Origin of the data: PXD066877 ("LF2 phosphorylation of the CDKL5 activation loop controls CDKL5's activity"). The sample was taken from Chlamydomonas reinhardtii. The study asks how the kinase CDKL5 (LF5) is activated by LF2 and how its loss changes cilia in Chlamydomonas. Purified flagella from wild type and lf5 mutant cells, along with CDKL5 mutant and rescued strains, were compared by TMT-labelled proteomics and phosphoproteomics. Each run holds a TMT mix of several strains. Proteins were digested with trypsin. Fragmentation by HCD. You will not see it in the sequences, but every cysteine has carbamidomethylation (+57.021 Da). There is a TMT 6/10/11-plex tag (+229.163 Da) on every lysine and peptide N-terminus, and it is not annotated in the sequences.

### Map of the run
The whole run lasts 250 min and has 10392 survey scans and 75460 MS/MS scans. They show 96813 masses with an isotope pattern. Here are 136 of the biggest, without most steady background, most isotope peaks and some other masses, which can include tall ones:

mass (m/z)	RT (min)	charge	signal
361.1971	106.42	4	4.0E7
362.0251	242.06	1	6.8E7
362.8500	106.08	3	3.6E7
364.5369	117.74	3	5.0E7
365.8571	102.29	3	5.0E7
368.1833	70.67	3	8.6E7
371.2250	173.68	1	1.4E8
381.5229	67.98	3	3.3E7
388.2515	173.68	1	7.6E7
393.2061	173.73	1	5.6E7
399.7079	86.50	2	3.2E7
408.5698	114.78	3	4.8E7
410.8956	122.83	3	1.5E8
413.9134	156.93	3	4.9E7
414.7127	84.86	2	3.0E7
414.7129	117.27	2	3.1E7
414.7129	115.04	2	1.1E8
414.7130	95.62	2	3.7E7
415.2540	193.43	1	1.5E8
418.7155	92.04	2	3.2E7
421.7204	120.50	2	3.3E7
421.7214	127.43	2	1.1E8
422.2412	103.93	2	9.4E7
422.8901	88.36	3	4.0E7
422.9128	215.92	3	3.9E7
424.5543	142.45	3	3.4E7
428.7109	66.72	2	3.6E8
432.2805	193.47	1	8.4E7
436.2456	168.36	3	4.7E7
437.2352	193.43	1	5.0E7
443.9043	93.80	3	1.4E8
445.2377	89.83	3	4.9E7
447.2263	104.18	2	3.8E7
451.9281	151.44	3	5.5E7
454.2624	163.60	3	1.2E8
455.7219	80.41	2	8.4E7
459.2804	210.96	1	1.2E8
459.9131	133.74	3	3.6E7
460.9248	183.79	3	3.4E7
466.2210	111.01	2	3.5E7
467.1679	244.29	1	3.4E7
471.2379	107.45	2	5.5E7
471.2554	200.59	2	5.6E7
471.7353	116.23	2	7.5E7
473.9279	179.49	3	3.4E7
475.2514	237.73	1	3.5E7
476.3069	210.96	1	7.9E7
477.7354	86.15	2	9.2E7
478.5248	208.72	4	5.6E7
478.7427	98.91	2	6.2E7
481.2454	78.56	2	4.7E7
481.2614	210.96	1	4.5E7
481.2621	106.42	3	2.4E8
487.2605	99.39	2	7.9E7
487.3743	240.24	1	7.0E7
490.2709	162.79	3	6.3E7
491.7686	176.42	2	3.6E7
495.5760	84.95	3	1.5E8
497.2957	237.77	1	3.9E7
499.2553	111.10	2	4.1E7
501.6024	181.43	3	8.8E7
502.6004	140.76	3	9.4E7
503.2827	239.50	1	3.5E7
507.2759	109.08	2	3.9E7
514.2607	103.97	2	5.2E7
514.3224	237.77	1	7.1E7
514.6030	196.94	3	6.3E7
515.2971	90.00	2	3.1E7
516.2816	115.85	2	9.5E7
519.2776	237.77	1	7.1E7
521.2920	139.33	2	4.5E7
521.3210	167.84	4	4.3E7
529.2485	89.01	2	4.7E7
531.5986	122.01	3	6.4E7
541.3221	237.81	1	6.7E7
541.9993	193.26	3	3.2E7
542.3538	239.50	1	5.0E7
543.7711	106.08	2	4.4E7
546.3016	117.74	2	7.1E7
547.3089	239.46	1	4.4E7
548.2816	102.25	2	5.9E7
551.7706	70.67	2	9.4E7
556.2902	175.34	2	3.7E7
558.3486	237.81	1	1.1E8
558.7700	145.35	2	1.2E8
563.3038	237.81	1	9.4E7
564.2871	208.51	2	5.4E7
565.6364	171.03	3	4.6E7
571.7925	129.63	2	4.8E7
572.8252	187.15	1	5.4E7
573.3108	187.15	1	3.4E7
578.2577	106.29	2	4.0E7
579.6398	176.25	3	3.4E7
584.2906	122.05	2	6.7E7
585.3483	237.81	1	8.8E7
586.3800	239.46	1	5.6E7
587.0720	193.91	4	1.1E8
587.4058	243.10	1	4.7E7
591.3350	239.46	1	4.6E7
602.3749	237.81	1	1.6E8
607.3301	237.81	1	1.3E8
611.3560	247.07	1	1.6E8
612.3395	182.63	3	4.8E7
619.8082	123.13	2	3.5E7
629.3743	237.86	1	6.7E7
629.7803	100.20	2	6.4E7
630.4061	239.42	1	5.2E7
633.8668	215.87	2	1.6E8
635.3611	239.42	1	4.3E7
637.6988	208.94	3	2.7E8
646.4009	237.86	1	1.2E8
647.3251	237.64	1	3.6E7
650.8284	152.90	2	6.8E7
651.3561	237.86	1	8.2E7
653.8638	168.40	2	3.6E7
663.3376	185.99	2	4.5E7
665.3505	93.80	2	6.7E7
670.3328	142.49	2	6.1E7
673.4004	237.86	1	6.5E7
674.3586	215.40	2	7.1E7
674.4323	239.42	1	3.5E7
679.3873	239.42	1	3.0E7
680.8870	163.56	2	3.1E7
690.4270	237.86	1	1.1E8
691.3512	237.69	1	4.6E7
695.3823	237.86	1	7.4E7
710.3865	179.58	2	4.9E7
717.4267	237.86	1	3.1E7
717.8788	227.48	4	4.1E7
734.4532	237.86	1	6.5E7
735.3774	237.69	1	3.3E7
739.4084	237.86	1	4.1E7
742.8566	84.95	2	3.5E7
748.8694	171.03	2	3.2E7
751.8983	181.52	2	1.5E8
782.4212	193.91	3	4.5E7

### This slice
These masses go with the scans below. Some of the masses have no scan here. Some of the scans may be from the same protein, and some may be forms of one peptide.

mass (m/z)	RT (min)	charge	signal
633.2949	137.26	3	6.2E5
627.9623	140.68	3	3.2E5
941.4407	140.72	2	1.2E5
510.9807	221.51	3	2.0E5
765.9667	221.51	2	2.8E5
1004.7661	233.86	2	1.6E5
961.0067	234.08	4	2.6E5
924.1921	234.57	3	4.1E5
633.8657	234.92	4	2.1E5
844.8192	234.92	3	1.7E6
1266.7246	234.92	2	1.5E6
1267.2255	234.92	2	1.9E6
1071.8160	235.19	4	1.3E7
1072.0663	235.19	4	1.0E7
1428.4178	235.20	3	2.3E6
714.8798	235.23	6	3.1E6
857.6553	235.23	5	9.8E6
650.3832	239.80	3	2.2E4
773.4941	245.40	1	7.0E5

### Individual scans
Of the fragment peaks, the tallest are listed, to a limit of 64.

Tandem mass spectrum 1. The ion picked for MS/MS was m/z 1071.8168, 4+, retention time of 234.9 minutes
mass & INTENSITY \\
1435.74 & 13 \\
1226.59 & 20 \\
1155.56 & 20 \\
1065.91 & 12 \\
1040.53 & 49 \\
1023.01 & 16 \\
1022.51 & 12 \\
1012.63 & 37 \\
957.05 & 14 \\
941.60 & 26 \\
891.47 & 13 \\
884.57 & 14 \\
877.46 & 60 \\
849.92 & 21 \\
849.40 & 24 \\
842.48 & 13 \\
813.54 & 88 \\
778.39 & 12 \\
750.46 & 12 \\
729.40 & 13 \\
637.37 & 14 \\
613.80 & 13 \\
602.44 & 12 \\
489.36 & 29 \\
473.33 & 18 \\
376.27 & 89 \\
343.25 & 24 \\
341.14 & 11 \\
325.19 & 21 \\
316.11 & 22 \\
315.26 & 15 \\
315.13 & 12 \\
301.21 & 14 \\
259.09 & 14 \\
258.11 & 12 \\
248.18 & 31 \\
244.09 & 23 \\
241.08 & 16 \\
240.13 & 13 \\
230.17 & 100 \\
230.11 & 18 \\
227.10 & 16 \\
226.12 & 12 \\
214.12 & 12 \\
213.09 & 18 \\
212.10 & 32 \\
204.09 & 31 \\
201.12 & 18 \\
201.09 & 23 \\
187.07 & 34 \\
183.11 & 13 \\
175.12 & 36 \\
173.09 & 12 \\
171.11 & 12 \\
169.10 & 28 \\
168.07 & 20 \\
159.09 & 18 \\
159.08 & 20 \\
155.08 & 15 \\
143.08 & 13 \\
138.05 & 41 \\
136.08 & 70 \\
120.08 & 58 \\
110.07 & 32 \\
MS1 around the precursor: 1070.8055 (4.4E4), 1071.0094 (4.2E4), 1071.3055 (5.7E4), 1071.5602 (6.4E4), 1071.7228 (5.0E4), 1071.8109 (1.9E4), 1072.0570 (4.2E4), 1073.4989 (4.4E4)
Peptide candidates:
#1 TISSCVYDAETQLVTATVDQFAAGDAVNIAGAPNLLK at M+2 | 85%
#2 something unlisted | 15%
Peak labels: 376.27 y1 | 489.36 y2 | 602.44 y3 | 813.54 y5 | 884.57 y6 | 941.60 y7 | 1012.63 y8 | 778.39 b5 | 877.46 b6 | 1040.53 b7 | 1155.56 b8 | 1226.59 b9 | 1022.51 b7-H2O | 226.12 int. GAP | 244.09 int. AGD | 315.13 int. AAGD | 316.11 int. DAE | 325.19 int. PNL | 120.08 imm F | 136.08 imm Y | 230.17 tag ion

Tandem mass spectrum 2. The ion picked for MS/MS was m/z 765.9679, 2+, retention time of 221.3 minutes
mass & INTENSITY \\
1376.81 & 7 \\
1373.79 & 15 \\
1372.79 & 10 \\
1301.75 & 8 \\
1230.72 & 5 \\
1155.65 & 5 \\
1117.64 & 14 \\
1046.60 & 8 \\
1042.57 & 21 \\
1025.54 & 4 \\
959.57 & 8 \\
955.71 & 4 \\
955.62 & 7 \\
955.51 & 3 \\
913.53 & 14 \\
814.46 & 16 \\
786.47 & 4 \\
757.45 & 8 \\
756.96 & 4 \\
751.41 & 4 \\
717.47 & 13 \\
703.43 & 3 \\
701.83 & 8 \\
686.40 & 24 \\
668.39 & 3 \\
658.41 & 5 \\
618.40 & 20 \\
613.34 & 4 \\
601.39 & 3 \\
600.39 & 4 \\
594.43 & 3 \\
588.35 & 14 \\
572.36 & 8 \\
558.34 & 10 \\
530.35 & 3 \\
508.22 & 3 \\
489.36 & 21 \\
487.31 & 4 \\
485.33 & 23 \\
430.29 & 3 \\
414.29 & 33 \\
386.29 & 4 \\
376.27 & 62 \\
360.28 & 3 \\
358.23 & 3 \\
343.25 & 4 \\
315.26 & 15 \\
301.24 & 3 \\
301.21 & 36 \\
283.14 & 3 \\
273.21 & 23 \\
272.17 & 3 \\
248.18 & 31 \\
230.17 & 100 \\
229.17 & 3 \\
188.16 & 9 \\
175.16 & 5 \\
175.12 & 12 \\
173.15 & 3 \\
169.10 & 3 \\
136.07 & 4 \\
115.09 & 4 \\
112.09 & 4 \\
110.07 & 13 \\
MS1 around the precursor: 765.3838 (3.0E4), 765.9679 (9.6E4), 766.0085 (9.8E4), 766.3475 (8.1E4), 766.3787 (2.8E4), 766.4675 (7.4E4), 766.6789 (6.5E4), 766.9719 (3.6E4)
Peptide candidates:
#1 AIASNQVEIK | 99%
Peak labels: 376.27 y1 | 489.36 y2 | 618.40 y3 | 717.47 y4 | 959.57 y6 | 1046.60 y7 | 1117.64 y8 | 1230.72 y9 | 301.21 b1 | 414.29 b2 | 485.33 b3 | 572.36 b4 | 686.40 b5 | 814.46 b6 | 913.53 b7 | 1042.57 b8 | 1155.65 b9 | 600.39 y3-H2O | 668.39 b5-H2O | 1025.54 b8-NH3 | 273.21 a1 | 386.29 a2 | 658.41 a5 | 786.47 a6 | 756.96 precursor-H2O²⁺ | 757.45 precursor-NH3²⁺ | 230.17 tag ion

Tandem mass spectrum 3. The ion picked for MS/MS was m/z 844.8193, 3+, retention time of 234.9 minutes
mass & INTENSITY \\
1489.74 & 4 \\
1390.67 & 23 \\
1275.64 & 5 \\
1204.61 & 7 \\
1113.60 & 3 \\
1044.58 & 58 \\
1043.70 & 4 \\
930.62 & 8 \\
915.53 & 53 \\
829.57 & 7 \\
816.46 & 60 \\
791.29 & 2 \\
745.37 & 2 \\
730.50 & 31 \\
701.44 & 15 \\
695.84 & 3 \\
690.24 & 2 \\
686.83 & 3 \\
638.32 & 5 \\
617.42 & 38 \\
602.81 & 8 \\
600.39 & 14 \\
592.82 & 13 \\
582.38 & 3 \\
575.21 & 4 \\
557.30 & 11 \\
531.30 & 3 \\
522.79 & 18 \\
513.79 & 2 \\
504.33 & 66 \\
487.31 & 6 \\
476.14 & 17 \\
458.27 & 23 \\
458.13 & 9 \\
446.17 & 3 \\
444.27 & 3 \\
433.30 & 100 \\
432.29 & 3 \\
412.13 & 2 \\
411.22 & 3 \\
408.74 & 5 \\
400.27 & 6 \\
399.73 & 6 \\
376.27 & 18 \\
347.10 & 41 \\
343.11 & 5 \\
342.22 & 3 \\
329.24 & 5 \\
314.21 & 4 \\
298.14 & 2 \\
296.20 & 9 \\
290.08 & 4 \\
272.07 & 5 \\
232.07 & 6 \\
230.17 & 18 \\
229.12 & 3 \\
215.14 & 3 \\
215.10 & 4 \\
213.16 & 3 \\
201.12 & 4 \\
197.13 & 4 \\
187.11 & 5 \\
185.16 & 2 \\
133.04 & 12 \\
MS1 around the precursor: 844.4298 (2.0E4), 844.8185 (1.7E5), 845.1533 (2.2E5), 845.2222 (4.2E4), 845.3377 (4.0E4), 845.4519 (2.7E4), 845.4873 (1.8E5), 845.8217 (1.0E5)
Peptide candidates:
#1 VASLTDVECADVLTVLLAGK | 99%
Peak labels: 376.27 y1 | 433.30 y2 | 504.33 y3 | 617.42 y4 | 730.50 y5 | 829.57 y6 | 930.62 y7 | 1043.70 y8 | 329.24 b1 | 400.27 b2 | 487.31 b3 | 600.39 b4 | 701.44 b5 | 816.46 b6 | 915.53 b7 | 1044.58 b8 | 1204.61 b9 | 1275.64 b10 | 1390.67 b11 | 1489.74 b12 | 582.38 b4-H2O | 185.16 int. VL-CO | 187.11 int. DV-CO | 197.13 int. LT-H2O | 201.12 int. SL | 213.16 int. VL | 215.10 int. DV | 215.14 int. LT | 229.12 int. VE | 232.07 int. CA | 272.07 int. EC-H2O | 290.08 int. EC | 296.20 int. VLT-H2O | 314.21 int. VLT | 347.10 int. CAD | 446.17 int. CADV | 476.14 int. ECAD | 133.04 imm C(cam) | 230.17 tag ion

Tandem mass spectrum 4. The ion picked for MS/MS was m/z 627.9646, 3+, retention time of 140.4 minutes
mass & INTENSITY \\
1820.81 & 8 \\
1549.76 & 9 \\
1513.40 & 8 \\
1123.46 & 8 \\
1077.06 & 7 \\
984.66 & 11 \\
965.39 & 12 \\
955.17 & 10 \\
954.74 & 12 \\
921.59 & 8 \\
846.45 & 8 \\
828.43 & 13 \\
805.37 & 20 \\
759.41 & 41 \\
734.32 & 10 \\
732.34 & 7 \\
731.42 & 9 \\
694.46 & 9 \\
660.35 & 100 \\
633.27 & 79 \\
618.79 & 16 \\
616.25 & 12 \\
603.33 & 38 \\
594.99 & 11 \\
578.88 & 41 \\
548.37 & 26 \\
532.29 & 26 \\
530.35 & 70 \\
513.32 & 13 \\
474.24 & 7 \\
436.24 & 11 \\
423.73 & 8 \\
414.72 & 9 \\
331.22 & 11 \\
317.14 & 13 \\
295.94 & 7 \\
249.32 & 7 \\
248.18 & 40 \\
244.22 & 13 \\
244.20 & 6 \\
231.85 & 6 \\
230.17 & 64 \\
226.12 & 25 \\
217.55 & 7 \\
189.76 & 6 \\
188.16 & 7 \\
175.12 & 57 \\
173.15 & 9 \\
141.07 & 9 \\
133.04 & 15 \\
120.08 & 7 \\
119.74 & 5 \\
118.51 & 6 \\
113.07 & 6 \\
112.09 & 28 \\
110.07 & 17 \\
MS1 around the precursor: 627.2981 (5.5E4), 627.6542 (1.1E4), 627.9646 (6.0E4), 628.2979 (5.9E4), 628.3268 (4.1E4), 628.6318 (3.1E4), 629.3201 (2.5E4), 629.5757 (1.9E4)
Peptide candidates:
#1 TNSAGVSACATPSNCR | 99%
Peak labels: 175.12 y1 | 633.27 y5 | 317.14 y5²⁺ | 734.32 y6 | 805.37 y7 | 965.39 y8 | 1123.46 y10 | 331.22 b1 | 532.29 b3 | 603.33 b4 | 660.35 b5 | 759.41 b6 | 846.45 b7 | 616.25 y5-NH3 | 828.43 b7-H2O | 731.42 a6 | 112.09 imm R-NH3 | 133.04 imm C(cam) | 230.17 tag ion

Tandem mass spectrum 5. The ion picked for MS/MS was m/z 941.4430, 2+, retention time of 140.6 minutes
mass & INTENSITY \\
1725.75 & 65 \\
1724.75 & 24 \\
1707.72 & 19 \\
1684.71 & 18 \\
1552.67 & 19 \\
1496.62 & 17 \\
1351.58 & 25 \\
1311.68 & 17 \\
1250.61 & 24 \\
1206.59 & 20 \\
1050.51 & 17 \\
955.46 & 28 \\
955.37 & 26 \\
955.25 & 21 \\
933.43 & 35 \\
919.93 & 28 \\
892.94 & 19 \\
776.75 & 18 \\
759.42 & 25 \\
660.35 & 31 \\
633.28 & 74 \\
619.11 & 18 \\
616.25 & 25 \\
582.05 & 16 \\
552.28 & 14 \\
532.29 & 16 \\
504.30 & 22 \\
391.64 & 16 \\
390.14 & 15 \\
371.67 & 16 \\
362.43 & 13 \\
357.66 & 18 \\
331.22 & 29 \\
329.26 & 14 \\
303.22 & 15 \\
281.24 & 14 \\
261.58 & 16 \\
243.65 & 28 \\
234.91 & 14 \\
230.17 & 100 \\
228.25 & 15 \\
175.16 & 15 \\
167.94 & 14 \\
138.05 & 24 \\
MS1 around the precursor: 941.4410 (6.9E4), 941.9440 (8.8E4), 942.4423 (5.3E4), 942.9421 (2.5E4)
The same neutral mass as scan 4, at another charge and at about the same time. Shared peaks include scan 4's b1, b3, b5, b6 and y5.
Peptide candidates:
#1 TNSAGVSACATPSNCR | 90%
Peak labels: 633.28 y5 | 331.22 b1 | 532.29 b3 | 660.35 b5 | 759.42 b6 | 616.25 y5-NH3 | 303.22 a1 | 504.30 a3 | 230.17 tag ion

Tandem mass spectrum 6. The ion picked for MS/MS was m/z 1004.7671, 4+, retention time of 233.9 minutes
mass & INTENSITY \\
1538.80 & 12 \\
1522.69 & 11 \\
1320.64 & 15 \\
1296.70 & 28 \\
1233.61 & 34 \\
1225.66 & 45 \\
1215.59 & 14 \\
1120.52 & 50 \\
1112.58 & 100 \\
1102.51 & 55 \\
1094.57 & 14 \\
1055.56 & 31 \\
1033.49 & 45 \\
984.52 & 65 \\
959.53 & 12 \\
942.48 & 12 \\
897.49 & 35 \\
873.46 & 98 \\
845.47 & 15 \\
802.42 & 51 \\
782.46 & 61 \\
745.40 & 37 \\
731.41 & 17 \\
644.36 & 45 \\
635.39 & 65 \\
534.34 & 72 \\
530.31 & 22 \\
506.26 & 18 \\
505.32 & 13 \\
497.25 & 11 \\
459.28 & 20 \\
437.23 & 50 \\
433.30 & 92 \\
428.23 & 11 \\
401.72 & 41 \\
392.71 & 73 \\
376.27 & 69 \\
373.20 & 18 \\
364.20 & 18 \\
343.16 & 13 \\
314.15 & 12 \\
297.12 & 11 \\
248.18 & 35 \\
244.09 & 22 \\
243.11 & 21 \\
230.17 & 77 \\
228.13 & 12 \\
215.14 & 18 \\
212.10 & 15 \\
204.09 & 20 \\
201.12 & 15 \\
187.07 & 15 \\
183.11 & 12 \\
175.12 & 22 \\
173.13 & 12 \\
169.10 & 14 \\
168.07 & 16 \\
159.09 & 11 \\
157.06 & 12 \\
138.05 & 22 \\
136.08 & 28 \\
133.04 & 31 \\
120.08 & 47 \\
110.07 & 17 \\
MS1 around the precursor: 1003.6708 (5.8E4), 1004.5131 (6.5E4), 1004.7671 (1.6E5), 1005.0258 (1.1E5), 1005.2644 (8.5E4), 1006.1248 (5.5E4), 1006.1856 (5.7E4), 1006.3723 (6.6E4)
Peptide candidates:
#1 TQANTGACSISSDAN(+0.98)GAVLTLTLNQALGASDFTTGK at M+1 | 65%
#2 TQANTGACSISSDANGAVLTLTLNQALGASDFTTGK at M+2 | 15%
#3 something unlisted | 20%
The extra dalton could be deamidation or an isotope peak.
Peak labels for the first candidate: 376.27 y1 | 433.30 y2 | 534.34 y3 | 635.39 y4 | 782.46 y5 | 897.49 y6 | 984.52 y7 | 1055.56 y8 | 1112.58 y9 | 1225.66 y10 | 1296.70 y11 | 1538.80 y13 | 459.28 b2 | 530.31 b3 | 644.36 b4 | 745.40 b5 | 802.42 b6 | 873.46 b7 | 1033.49 b8 | 1120.52 b9 | 1233.61 b10 | 1320.64 b11 | 1522.69 b13 | 1094.57 y9-H2O | 1102.51 b9-H2O | 1215.59 b10-H2O | 845.47 a7 | 173.13 int. SI-CO | 183.11 int. SI-H2O | 187.07 int. DA | 201.12 int. SI | 215.14 int. LT | 228.13 int. LN | 243.11 int. NQ | 244.09 int. AN(+0.98)G | 314.15 int. QAN | 343.16 int. N(+0.98)GAV | 120.08 imm F | 133.04 imm C(cam) | 230.17 tag ion

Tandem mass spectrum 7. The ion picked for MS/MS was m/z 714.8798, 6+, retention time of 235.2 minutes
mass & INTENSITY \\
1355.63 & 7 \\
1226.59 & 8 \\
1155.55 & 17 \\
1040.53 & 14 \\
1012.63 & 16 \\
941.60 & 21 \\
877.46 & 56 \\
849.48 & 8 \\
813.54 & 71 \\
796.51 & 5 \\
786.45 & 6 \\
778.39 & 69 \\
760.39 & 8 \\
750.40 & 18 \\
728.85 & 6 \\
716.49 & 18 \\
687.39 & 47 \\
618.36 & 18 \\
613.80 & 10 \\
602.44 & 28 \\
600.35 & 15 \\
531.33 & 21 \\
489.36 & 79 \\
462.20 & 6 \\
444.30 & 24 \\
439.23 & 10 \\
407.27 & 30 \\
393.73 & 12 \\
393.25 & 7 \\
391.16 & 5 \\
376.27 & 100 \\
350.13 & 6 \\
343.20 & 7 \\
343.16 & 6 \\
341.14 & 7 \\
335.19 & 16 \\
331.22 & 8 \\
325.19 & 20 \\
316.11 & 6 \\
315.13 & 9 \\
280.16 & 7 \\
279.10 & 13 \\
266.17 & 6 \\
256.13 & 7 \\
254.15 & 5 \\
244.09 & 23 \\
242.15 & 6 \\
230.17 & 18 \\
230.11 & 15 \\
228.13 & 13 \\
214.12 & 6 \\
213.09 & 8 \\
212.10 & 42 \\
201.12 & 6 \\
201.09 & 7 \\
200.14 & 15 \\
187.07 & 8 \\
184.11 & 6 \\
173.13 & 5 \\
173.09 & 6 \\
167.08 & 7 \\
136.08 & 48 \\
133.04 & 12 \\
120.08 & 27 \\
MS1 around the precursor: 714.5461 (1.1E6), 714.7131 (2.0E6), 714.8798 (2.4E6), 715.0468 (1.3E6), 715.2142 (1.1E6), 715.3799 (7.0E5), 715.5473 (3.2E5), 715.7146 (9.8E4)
Peptide candidates:
#1 TISSCVYDAETQLVTATVDQFAAGDAVNIAGAPNLLK at M+2 | 85%
#2 something unlisted | 15%
Peak labels: 376.27 y1 | 489.36 y2 | 602.44 y3 | 716.49 y4 | 813.54 y5 | 407.27 y5²⁺ | 941.60 y7 | 1012.63 y8 | 331.22 b1 | 444.30 b2 | 531.33 b3 | 618.36 b4 | 778.39 b5 | 877.46 b6 | 1040.53 b7 | 1155.55 b8 | 1226.59 b9 | 1355.63 b10 | 796.51 y5-NH3 | 600.35 b4-H2O | 760.39 b5-H2O | 750.40 a5 | 173.09 int. TA | 173.13 int. IS-CO | 184.11 int. PN-CO | 187.07 int. DA | 200.14 int. NI-CO | 201.09 int. AE | 201.12 int. IS | 212.10 int. PN | 214.12 int. VN | 228.13 int. NI | 230.11 int. TQ | 242.15 int. QL | 244.09 int. DQ | 279.10 int. YD | 315.13 int. AAGD | 316.11 int. DAE | 325.19 int. PNL | 343.16 int. VDQ | 343.20 int. TQL | 350.13 int. YDA | 391.16 int. DQF | 462.20 int. DQFA | 120.08 imm F | 133.04 imm C(cam) | 136.08 imm Y | 230.17 tag ion

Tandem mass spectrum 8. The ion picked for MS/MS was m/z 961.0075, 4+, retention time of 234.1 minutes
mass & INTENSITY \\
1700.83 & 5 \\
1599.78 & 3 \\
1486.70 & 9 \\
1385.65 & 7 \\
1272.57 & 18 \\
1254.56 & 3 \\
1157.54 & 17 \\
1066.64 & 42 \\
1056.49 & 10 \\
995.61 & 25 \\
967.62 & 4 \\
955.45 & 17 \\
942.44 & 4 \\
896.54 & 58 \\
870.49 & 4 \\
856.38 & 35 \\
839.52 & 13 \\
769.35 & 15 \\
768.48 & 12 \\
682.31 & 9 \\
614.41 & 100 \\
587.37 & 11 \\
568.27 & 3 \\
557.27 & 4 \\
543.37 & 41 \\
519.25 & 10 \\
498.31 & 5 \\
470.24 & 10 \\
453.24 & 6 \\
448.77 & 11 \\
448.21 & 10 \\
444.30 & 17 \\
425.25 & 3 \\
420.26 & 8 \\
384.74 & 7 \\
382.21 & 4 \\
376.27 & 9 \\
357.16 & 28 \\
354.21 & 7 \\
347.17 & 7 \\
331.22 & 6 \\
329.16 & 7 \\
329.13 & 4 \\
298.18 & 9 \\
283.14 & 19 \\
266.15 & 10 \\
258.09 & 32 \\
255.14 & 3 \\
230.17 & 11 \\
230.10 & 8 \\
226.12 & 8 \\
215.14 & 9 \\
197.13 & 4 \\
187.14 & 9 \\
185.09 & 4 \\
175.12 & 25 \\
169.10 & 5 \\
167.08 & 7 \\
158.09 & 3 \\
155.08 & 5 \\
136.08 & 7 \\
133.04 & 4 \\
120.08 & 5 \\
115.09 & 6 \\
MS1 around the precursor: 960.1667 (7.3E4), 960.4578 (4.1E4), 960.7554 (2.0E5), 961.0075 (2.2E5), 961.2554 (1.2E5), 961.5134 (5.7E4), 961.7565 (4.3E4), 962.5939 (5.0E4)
Peptide candidates:
#1 TLVAPGAGVAPCVLSGSGTTITLTLDTTVSSYATGDR at M+2 | 99%
Peak labels: 175.12 y1 | 347.17 y3 | 448.21 y4 | 519.25 y5 | 682.31 y6 | 769.35 y7 | 856.38 y8 | 955.45 y9 | 1056.49 y10 | 1157.54 y11 | 1272.57 y12 | 1385.65 y13 | 1486.70 y14 | 1599.78 y15 | 1700.83 y16 | 331.22 b1 | 444.30 b2 | 543.37 b3 | 614.41 b4 | 768.48 b6 | 839.52 b7 | 896.54 b8 | 995.61 b9 | 1066.64 b10 | 158.09 y1-NH3 | 1254.56 y12-H2O | 967.62 a9 | 155.08 int. PG | 169.10 int. AP | 187.14 int. TI-CO | 197.13 int. TI-H2O | 215.14 int. TI | 226.12 int. APG | 230.10 int. PC-CO | 258.09 int. PC | 283.14 int. PGAG | 329.13 int. APC | 357.16 int. PCV | 382.21 int. PGAGV | 453.24 int. PGAGVA | 470.24 int. PCVL | 557.27 int. PCVLS | 133.04 imm C(cam) | 136.08 imm Y | 230.17 tag ion

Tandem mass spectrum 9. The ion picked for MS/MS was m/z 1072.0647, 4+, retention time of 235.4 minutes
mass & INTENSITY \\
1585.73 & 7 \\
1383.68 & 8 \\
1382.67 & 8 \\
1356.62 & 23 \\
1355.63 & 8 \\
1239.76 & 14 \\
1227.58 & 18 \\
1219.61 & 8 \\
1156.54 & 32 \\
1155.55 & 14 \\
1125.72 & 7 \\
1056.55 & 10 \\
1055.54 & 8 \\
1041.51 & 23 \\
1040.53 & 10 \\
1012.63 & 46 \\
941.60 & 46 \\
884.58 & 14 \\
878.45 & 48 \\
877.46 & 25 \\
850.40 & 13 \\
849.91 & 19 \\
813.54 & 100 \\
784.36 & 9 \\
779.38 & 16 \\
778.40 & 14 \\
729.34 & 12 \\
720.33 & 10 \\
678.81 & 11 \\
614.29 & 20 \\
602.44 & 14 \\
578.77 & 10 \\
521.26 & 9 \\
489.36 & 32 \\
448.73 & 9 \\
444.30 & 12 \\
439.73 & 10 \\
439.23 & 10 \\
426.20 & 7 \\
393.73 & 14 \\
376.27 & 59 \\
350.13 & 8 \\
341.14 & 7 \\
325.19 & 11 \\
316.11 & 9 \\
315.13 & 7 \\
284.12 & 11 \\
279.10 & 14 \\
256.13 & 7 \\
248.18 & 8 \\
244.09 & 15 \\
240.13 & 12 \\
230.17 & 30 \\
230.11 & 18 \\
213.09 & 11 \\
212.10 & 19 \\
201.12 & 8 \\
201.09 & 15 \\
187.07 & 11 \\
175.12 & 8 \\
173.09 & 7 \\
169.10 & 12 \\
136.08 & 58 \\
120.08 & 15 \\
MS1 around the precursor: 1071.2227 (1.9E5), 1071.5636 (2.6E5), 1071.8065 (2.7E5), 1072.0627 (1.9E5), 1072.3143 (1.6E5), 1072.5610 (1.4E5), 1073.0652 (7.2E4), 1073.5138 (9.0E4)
Peptide candidates:
#1 TISSCVYDAETQ(+0.98)LVTATVDQFAAGDAVNIAGAPNLLK at M+2 | 65%
#2 TISSCVYDAETQLVTATVDQFAAGDAVNIAGAPNLLK at M+3 | 20%
The extra dalton could be deamidation or an isotope peak.
Peak labels for the first candidate: 376.27 y1 | 489.36 y2 | 602.44 y3 | 813.54 y5 | 884.58 y6 | 941.60 y7 | 1012.63 y8 | 1125.72 y9 | 1239.76 y10 | 444.30 b2 | 778.40 b5 | 877.46 b6 | 1040.53 b7 | 1155.55 b8 | 1355.63 b10 | 1585.73 b12 | 169.10 int. AP | 173.09 int. TA | 187.07 int. DA | 201.09 int. AE | 201.12 int. IS | 212.10 int. PN | 244.09 int. DQ | 279.10 int. YD | 315.13 int. AAGD | 316.11 int. DAE | 325.19 int. PNL | 350.13 int. YDA | 120.08 imm F | 136.08 imm Y | 230.17 tag ion

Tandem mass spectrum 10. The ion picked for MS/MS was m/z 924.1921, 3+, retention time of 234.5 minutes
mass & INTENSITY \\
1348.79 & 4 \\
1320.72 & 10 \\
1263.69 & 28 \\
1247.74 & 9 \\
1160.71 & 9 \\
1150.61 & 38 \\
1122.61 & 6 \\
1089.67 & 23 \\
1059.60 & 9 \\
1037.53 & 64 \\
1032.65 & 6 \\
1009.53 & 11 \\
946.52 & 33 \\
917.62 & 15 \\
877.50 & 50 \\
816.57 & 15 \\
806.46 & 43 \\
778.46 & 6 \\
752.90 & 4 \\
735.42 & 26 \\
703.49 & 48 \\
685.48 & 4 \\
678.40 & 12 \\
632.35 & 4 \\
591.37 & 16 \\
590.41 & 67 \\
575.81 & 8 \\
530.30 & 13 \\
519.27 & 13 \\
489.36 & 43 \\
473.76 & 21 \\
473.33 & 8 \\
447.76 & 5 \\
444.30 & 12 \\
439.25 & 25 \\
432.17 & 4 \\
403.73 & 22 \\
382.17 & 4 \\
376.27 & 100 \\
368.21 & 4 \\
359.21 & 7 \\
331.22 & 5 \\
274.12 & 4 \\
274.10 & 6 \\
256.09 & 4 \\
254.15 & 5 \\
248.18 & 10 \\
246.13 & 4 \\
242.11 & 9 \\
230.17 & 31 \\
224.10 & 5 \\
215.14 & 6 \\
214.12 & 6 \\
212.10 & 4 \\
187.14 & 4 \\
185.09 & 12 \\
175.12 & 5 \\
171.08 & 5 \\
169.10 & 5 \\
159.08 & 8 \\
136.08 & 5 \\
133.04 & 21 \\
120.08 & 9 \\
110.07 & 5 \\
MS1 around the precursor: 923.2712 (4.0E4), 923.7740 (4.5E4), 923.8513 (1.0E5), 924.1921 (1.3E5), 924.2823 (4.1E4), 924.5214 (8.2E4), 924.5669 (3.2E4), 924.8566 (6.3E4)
Peptide candidates:
#1 TLFSGAACLLGTTSAGDTLLTIK at M+1 | 99%
Peak labels: 376.27 y1 | 489.36 y2 | 590.41 y3 | 703.49 y4 | 816.57 y5 | 917.62 y6 | 1032.65 y7 | 1089.67 y8 | 1160.71 y9 | 1247.74 y10 | 1348.79 y11 | 331.22 b1 | 444.30 b2 | 591.37 b3 | 678.40 b4 | 735.42 b5 | 806.46 b6 | 877.50 b7 | 1037.53 b8 | 1150.61 b9 | 1263.69 b10 | 1320.72 b11 | 685.48 y4-H2O | 778.46 a6 | 1009.53 a8 | 1122.61 a9 | 159.08 int. GT | 187.14 int. TL-CO | 215.14 int. TL | 246.13 int. CL-CO | 256.09 int. GDT-H2O | 274.10 int. GDT | 274.12 int. CL | 120.08 imm F | 133.04 imm C(cam) | 230.17 tag ion

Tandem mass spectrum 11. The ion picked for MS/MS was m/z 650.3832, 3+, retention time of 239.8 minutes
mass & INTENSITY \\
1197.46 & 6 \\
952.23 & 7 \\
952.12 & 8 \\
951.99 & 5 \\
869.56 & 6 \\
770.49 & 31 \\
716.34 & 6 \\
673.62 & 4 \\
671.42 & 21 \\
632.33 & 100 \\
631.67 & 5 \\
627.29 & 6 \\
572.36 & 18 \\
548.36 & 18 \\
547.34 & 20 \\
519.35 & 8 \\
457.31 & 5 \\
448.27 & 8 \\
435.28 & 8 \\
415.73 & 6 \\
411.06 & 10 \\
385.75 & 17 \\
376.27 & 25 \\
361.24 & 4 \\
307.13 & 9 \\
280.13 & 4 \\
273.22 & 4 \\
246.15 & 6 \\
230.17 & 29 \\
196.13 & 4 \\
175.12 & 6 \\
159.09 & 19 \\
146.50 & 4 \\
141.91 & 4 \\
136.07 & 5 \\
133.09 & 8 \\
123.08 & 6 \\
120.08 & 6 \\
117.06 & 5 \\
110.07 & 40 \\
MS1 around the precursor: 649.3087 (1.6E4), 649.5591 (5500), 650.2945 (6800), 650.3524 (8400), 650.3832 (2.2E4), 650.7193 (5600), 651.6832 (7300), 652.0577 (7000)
Peptide candidates:
#1 GVSVVVVATSSADATK | 90%
Peak labels: 376.27 y1 | 548.36 y3 | 572.36 b4 | 671.42 b5 | 770.49 b6 | 869.56 b7 | 230.17 tag ion

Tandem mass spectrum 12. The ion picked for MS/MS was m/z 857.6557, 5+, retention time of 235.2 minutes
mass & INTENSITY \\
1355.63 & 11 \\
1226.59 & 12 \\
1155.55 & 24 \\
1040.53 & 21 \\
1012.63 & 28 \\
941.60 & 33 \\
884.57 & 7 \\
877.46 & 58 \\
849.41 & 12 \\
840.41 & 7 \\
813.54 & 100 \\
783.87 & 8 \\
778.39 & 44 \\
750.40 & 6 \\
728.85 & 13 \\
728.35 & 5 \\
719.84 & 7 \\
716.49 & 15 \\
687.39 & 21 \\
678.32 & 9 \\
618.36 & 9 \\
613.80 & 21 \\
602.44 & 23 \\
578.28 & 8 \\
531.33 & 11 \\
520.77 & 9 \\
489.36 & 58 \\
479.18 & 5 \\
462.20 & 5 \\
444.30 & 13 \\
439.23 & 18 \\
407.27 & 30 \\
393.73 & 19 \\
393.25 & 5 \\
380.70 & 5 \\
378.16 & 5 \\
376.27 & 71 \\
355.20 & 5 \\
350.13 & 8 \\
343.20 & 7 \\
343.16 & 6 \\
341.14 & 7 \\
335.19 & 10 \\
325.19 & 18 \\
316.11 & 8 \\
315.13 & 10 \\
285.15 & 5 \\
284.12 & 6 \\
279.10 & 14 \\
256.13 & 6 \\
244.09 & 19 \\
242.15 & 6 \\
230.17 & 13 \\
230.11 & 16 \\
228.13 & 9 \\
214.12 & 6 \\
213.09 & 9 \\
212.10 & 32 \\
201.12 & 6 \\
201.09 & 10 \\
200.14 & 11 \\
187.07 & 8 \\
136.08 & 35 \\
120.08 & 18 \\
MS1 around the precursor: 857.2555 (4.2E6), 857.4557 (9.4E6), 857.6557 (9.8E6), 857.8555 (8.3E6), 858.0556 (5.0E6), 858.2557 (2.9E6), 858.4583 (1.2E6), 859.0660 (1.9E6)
Peptide candidates:
#1 TISSCVYDAETQLVTATVDQFAAGDAVNIAGAPNLLK at M+2 | 85%
#2 something unlisted | 15%
Peak labels: 376.27 y1 | 489.36 y2 | 602.44 y3 | 716.49 y4 | 813.54 y5 | 407.27 y5²⁺ | 884.57 y6 | 941.60 y7 | 1012.63 y8 | 444.30 b2 | 531.33 b3 | 618.36 b4 | 778.39 b5 | 877.46 b6 | 1040.53 b7 | 1155.55 b8 | 1226.59 b9 | 1355.63 b10 | 750.40 a5 | 187.07 int. DA | 200.14 int. NI-CO | 201.09 int. AE | 201.12 int. IS | 212.10 int. PN | 214.12 int. VN | 228.13 int. NI | 230.11 int. TQ | 242.15 int. QL | 244.09 int. DQ | 279.10 int. YD | 285.15 int. AVN | 315.13 int. AAGD | 316.11 int. DAE | 325.19 int. PNL | 343.16 int. VDQ | 343.20 int. TQL | 350.13 int. YDA | 378.16 int. VYD | 462.20 int. DQFA | 479.18 int. YDAE | 120.08 imm F | 136.08 imm Y | 230.17 tag ion

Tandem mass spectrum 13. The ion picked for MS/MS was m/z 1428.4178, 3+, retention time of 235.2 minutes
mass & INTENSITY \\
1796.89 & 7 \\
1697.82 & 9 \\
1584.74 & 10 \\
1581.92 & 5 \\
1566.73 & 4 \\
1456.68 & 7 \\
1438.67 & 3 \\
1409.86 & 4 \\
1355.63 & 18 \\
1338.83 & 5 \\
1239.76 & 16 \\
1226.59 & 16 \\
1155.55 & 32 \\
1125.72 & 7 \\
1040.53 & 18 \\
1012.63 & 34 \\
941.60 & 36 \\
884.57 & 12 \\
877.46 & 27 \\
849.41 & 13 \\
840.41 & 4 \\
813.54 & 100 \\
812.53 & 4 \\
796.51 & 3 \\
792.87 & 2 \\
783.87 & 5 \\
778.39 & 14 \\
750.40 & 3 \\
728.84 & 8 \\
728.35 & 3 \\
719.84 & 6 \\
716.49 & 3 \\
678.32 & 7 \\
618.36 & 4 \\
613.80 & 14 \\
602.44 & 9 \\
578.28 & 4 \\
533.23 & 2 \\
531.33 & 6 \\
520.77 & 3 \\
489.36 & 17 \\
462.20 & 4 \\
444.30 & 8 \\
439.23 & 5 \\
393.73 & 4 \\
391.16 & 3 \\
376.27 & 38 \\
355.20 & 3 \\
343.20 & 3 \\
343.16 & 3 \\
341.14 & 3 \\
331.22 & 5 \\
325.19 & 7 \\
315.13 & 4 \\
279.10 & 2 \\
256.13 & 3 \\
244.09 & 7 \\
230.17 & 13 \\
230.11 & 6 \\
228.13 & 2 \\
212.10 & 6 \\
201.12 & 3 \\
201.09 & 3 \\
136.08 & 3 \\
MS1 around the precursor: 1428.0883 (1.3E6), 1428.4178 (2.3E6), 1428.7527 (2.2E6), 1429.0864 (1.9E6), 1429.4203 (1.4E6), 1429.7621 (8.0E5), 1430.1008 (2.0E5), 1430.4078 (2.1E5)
Peptide candidates:
#1 TISSCVYDAETQLVTATVDQFAAGDAVNIAGAPNLLK at M+1 | 98%
Peak labels: 376.27 y1 | 489.36 y2 | 602.44 y3 | 716.49 y4 | 813.54 y5 | 884.57 y6 | 941.60 y7 | 1012.63 y8 | 1125.72 y9 | 1239.76 y10 | 1338.83 y11 | 1409.86 y12 | 1581.92 y14 | 331.22 b1 | 444.30 b2 | 531.33 b3 | 618.36 b4 | 778.39 b5 | 877.46 b6 | 1040.53 b7 | 1155.55 b8 | 1226.59 b9 | 1355.63 b10 | 1456.68 b11 | 1584.74 b12 | 1697.82 b13 | 1796.89 b14 | 796.51 y5-NH3 | 1438.67 b11-H2O | 1566.73 b12-H2O | 750.40 a5 | 201.09 int. AE | 201.12 int. IS | 212.10 int. PN | 228.13 int. NI | 230.11 int. TQ | 244.09 int. DQ | 279.10 int. YD | 315.13 int. AAGD | 325.19 int. PNL | 343.16 int. VDQ | 343.20 int. TQL | 391.16 int. DQF | 462.20 int. DQFA | 136.08 imm Y | 230.17 tag ion

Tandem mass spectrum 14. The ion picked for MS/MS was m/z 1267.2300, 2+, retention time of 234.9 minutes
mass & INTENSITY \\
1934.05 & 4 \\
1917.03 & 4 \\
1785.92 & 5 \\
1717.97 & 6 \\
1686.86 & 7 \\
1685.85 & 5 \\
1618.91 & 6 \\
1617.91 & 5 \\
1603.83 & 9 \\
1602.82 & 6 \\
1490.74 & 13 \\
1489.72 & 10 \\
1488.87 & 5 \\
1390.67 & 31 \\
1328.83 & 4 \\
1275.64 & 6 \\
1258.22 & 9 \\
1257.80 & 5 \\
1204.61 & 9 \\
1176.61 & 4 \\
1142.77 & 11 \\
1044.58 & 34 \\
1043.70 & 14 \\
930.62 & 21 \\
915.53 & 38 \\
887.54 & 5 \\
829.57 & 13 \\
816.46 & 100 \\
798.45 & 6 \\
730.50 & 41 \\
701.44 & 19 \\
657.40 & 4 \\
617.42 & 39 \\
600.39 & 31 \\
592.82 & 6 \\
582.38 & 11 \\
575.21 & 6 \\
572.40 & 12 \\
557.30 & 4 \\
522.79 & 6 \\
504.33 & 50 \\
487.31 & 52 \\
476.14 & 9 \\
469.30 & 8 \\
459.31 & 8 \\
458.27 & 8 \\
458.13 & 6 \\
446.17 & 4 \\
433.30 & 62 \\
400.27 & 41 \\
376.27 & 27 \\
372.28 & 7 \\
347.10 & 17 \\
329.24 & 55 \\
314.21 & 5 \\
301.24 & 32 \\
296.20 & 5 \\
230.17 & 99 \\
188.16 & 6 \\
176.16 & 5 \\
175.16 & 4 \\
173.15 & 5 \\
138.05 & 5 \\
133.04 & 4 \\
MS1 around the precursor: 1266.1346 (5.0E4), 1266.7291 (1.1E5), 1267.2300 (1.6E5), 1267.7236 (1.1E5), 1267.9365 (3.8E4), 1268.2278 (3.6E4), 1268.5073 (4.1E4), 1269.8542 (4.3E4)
Peptide candidates:
#1 VASLTDVECADVLTVLLAGK at M+1 | 99%
Peak labels: 376.27 y1 | 433.30 y2 | 504.33 y3 | 617.42 y4 | 730.50 y5 | 829.57 y6 | 930.62 y7 | 1043.70 y8 | 1142.77 y9 | 1257.80 y10 | 1328.83 y11 | 1488.87 y12 | 1617.91 y13 | 329.24 b1 | 400.27 b2 | 487.31 b3 | 600.39 b4 | 701.44 b5 | 816.46 b6 | 915.53 b7 | 1044.58 b8 | 1204.61 b9 | 1275.64 b10 | 1390.67 b11 | 1602.82 b13 | 469.30 b3-H2O | 582.38 b4-H2O | 798.45 b6-H2O | 1685.85 b14-H2O | 301.24 a1 | 372.28 a2 | 459.31 a3 | 572.40 a4 | 887.54 a7 | 1176.61 a9 | 1258.22 precursor-NH3²⁺ | 296.20 int. VLT-H2O | 314.21 int. VLT | 347.10 int. CAD | 446.17 int. CADV | 476.14 int. ECAD | 133.04 imm C(cam) | 230.17 tag ion | 1603.83 b13+i | 1618.91 y13+i | 1686.86 b14-H2O+i

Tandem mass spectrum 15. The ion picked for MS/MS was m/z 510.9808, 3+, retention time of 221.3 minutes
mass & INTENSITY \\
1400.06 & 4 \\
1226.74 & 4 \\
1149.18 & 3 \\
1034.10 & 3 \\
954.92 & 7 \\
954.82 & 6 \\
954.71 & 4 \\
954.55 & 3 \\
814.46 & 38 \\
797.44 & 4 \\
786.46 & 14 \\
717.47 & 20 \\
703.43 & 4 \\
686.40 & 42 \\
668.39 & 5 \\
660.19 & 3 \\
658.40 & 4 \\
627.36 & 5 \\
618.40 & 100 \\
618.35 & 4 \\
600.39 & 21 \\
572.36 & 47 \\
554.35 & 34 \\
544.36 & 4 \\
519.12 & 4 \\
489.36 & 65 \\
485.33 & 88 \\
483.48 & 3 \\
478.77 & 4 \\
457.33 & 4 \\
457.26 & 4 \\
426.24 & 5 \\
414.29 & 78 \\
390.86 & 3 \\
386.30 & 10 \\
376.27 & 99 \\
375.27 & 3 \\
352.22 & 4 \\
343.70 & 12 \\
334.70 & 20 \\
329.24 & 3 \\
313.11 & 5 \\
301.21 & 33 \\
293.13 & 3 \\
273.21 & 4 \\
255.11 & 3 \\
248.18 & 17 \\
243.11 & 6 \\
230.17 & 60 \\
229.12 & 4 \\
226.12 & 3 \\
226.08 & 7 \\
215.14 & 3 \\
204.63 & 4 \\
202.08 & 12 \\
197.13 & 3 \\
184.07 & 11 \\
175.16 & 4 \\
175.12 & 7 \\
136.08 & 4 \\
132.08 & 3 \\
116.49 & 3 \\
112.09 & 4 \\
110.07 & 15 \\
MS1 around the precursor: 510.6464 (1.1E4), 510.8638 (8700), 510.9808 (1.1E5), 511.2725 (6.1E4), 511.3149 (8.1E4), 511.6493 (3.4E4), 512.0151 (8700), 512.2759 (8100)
Same neutral mass as scan 2, at another charge and at about the same time. Recurring here: that scan's b3, b4, b5, b6, y1, y2, y3 and y4.
Peptide candidates:
#1 AIASNQVEIK | 99%
Peak labels: 376.27 y1 | 489.36 y2 | 618.40 y3 | 717.47 y4 | 301.21 b1 | 414.29 b2 | 485.33 b3 | 572.36 b4 | 686.40 b5 | 814.46 b6 | 600.39 y3-H2O | 554.35 b4-H2O | 668.39 b5-H2O | 797.44 b6-NH3 | 273.21 a1 | 386.30 a2 | 457.33 a3 | 544.36 a4 | 658.40 a5 | 786.46 a6 | 184.07 int. SN-H2O | 202.08 int. SN | 229.12 int. VE | 243.11 int. NQ | 230.17 tag ion

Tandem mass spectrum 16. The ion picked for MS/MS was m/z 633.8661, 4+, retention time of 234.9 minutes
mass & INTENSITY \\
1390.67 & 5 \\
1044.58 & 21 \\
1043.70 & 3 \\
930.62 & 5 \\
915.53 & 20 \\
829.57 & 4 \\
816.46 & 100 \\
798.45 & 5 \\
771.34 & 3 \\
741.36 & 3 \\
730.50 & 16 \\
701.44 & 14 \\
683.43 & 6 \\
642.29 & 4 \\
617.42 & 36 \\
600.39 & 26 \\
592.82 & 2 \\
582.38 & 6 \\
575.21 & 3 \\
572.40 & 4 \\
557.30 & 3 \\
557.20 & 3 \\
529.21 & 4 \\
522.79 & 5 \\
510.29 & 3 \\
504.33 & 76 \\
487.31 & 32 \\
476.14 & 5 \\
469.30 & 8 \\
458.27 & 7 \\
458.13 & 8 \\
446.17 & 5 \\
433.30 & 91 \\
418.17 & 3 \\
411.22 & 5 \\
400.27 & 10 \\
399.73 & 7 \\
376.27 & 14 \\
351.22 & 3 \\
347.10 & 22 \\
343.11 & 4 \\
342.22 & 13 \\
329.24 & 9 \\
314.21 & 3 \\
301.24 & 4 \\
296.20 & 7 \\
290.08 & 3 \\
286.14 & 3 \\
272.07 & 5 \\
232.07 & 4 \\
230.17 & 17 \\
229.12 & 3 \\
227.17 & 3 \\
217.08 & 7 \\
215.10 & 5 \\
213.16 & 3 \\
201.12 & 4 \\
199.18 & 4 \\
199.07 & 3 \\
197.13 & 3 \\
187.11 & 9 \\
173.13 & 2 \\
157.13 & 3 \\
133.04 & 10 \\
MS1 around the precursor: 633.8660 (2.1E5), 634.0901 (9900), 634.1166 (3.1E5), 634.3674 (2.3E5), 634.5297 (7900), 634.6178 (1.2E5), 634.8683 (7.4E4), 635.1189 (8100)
Same neutral mass as scan 3, at another charge and at about the same time. Recurring here: that scan's y1, y2, y3, y4, y5, y6, y7 and y8.
Peptide candidates:
#1 VASLTDVECADVLTVLLAGK | 99%
Peak labels: 376.27 y1 | 433.30 y2 | 504.33 y3 | 617.42 y4 | 730.50 y5 | 829.57 y6 | 930.62 y7 | 1043.70 y8 | 329.24 b1 | 400.27 b2 | 487.31 b3 | 600.39 b4 | 701.44 b5 | 816.46 b6 | 915.53 b7 | 1044.58 b8 | 1390.67 b11 | 469.30 b3-H2O | 582.38 b4-H2O | 683.43 b5-H2O | 798.45 b6-H2O | 301.24 a1 | 572.40 a4 | 173.13 int. SL-CO | 187.11 int. DV-CO | 199.07 int. TD-H2O | 199.18 int. LL-CO | 201.12 int. SL | 213.16 int. VL | 215.10 int. DV | 217.08 int. TD | 227.17 int. LL | 229.12 int. VE | 232.07 int. CA | 272.07 int. EC-H2O | 286.14 int. ADV | 290.08 int. EC | 296.20 int. VLT-H2O | 314.21 int. VLT | 347.10 int. CAD | 446.17 int. CADV | 476.14 int. ECAD | 133.04 imm C(cam) | 230.17 tag ion

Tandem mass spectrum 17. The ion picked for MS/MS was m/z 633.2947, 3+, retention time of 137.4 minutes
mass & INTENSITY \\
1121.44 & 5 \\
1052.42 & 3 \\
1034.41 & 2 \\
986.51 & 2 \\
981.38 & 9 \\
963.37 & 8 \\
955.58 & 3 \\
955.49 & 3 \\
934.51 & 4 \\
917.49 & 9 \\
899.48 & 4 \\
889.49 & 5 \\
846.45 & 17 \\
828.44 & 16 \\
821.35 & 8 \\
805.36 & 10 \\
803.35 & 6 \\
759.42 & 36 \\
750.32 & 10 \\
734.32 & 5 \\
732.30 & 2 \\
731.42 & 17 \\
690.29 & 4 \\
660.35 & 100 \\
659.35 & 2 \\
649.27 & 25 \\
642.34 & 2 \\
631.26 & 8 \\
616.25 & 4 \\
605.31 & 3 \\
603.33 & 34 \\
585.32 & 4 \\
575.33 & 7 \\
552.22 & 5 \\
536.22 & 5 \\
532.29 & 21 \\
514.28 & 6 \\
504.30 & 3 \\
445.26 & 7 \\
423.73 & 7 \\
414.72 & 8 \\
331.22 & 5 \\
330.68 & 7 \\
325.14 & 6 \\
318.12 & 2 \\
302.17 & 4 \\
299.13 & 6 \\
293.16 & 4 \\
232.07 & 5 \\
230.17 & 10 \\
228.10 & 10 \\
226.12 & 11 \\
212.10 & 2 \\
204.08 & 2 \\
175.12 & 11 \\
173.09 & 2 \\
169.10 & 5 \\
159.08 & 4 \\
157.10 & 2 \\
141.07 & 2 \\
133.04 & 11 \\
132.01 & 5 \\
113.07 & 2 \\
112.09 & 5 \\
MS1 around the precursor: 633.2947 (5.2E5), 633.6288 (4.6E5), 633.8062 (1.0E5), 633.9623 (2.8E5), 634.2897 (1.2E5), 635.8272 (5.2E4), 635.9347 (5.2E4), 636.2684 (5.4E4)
Against scan 4, this peptide measures about 15.99 Da heavier. Shared peaks include scan 4's b1, b3, b4, b5, b6, b7 and y1. Moved by the same mass, divided by the ion's charge: scan 4's y5 to 649.27, y5²⁺ to 325.14, y6 to 750.32, y7 to 821.35, y8 to 981.38.
Peptide candidates:
#1 TNSAGVSACATP(+15.99)SNCR | 70%
#2 something unlisted | 30%
Peak labels: 175.12 y1 | 536.22 y4 | 649.27 y5 | 325.14 y5²⁺ | 750.32 y6 | 821.35 y7 | 981.38 y8 | 1052.42 y9 | 331.22 b1 | 445.26 b2 | 532.29 b3 | 603.33 b4 | 660.35 b5 | 759.42 b6 | 846.45 b7 | 917.49 b8 | 318.12 y2-NH3 | 631.26 y5-H2O | 732.30 y6-H2O | 803.35 y7-H2O | 963.37 y8-H2O | 1034.41 y9-H2O | 1121.44 y10-H2O | 514.28 b3-H2O | 585.32 b4-H2O | 642.34 b5-H2O | 828.44 b7-H2O | 899.48 b8-H2O | 504.30 a3 | 575.33 a4 | 731.42 a6 | 889.49 a8 | 141.07 int. SA-H2O | 157.10 int. GV | 159.08 int. SA | 173.09 int. AT | 204.08 int. AC-CO | 232.07 int. AC | 112.09 imm R-NH3 | 133.04 imm C(cam) | 230.17 tag ion

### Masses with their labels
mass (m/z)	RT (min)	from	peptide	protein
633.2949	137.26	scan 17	TNSAGVSACATP(+15.99)SNCR (uncertain)	Uncharacterized protein (A0A2K3DCH9), if the peptide is right
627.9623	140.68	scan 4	TNSAGVSACATPSNCR	Uncharacterized protein (A0A2K3DCH9)
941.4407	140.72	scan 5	TNSAGVSACATPSNCR	Uncharacterized protein (A0A2K3DCH9)
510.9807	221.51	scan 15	AIASNQVEIK	Uncharacterized protein (A0A2K3DCH9)
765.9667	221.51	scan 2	AIASNQVEIK	Uncharacterized protein (A0A2K3DCH9)
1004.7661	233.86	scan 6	TQANTGACSISSDAN(+0.98)GAVLTLTLNQALGASDFTTGK at M+1 (uncertain)	Uncharacterized protein (A0A2K3DCH9)
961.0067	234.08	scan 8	TLVAPGAGVAPCVLSGSGTTITLTLDTTVSSYATGDR at M+2	Uncharacterized protein (A0A2K3DCH9)
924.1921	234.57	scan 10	TLFSGAACLLGTTSAGDTLLTIK at M+1	Uncharacterized protein (A0A2K3DCH9)
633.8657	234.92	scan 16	VASLTDVECADVLTVLLAGK	Uncharacterized protein (A0A2K3DCH9)
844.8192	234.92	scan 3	VASLTDVECADVLTVLLAGK	Uncharacterized protein (A0A2K3DCH9)
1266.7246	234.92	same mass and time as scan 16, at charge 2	VASLTDVECADVLTVLLAGK	Uncharacterized protein (A0A2K3DCH9)
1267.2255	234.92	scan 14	VASLTDVECADVLTVLLAGK at M+1	Uncharacterized protein (A0A2K3DCH9)
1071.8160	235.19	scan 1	TISSCVYDAETQLVTATVDQFAAGDAVNIAGAPNLLK at M+2	Uncharacterized protein (A0A2K3DCH9)
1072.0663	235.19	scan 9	TISSCVYDAETQ(+0.98)LVTATVDQFAAGDAVNIAGAPNLLK at M+2 (uncertain)	Uncharacterized protein (A0A2K3DCH9)
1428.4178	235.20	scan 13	TISSCVYDAETQLVTATVDQFAAGDAVNIAGAPNLLK at M+1	Uncharacterized protein (A0A2K3DCH9)
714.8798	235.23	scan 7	TISSCVYDAETQLVTATVDQFAAGDAVNIAGAPNLLK at M+2	Uncharacterized protein (A0A2K3DCH9)
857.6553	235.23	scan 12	TISSCVYDAETQLVTATVDQFAAGDAVNIAGAPNLLK at M+2	Uncharacterized protein (A0A2K3DCH9)
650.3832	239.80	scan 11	GVSVVVVATSSADATK	Uncharacterized protein (A0A2K3DCH9)
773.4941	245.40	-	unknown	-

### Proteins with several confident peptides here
- Scans 1, 2, 3, 4, 5, 6, 7, 8, 9, 10, 11, 12, 13, 14, 15 and 16: 8 peptides of Uncharacterized protein (CHLRE_09g392867v5, A0A2K3DCH9). These scans cover residues 2409-2460, 2496-2505, 2529-2565, 2621-2679 and 2908-2944 of its 4389 residues. Scan 17 may belong here too.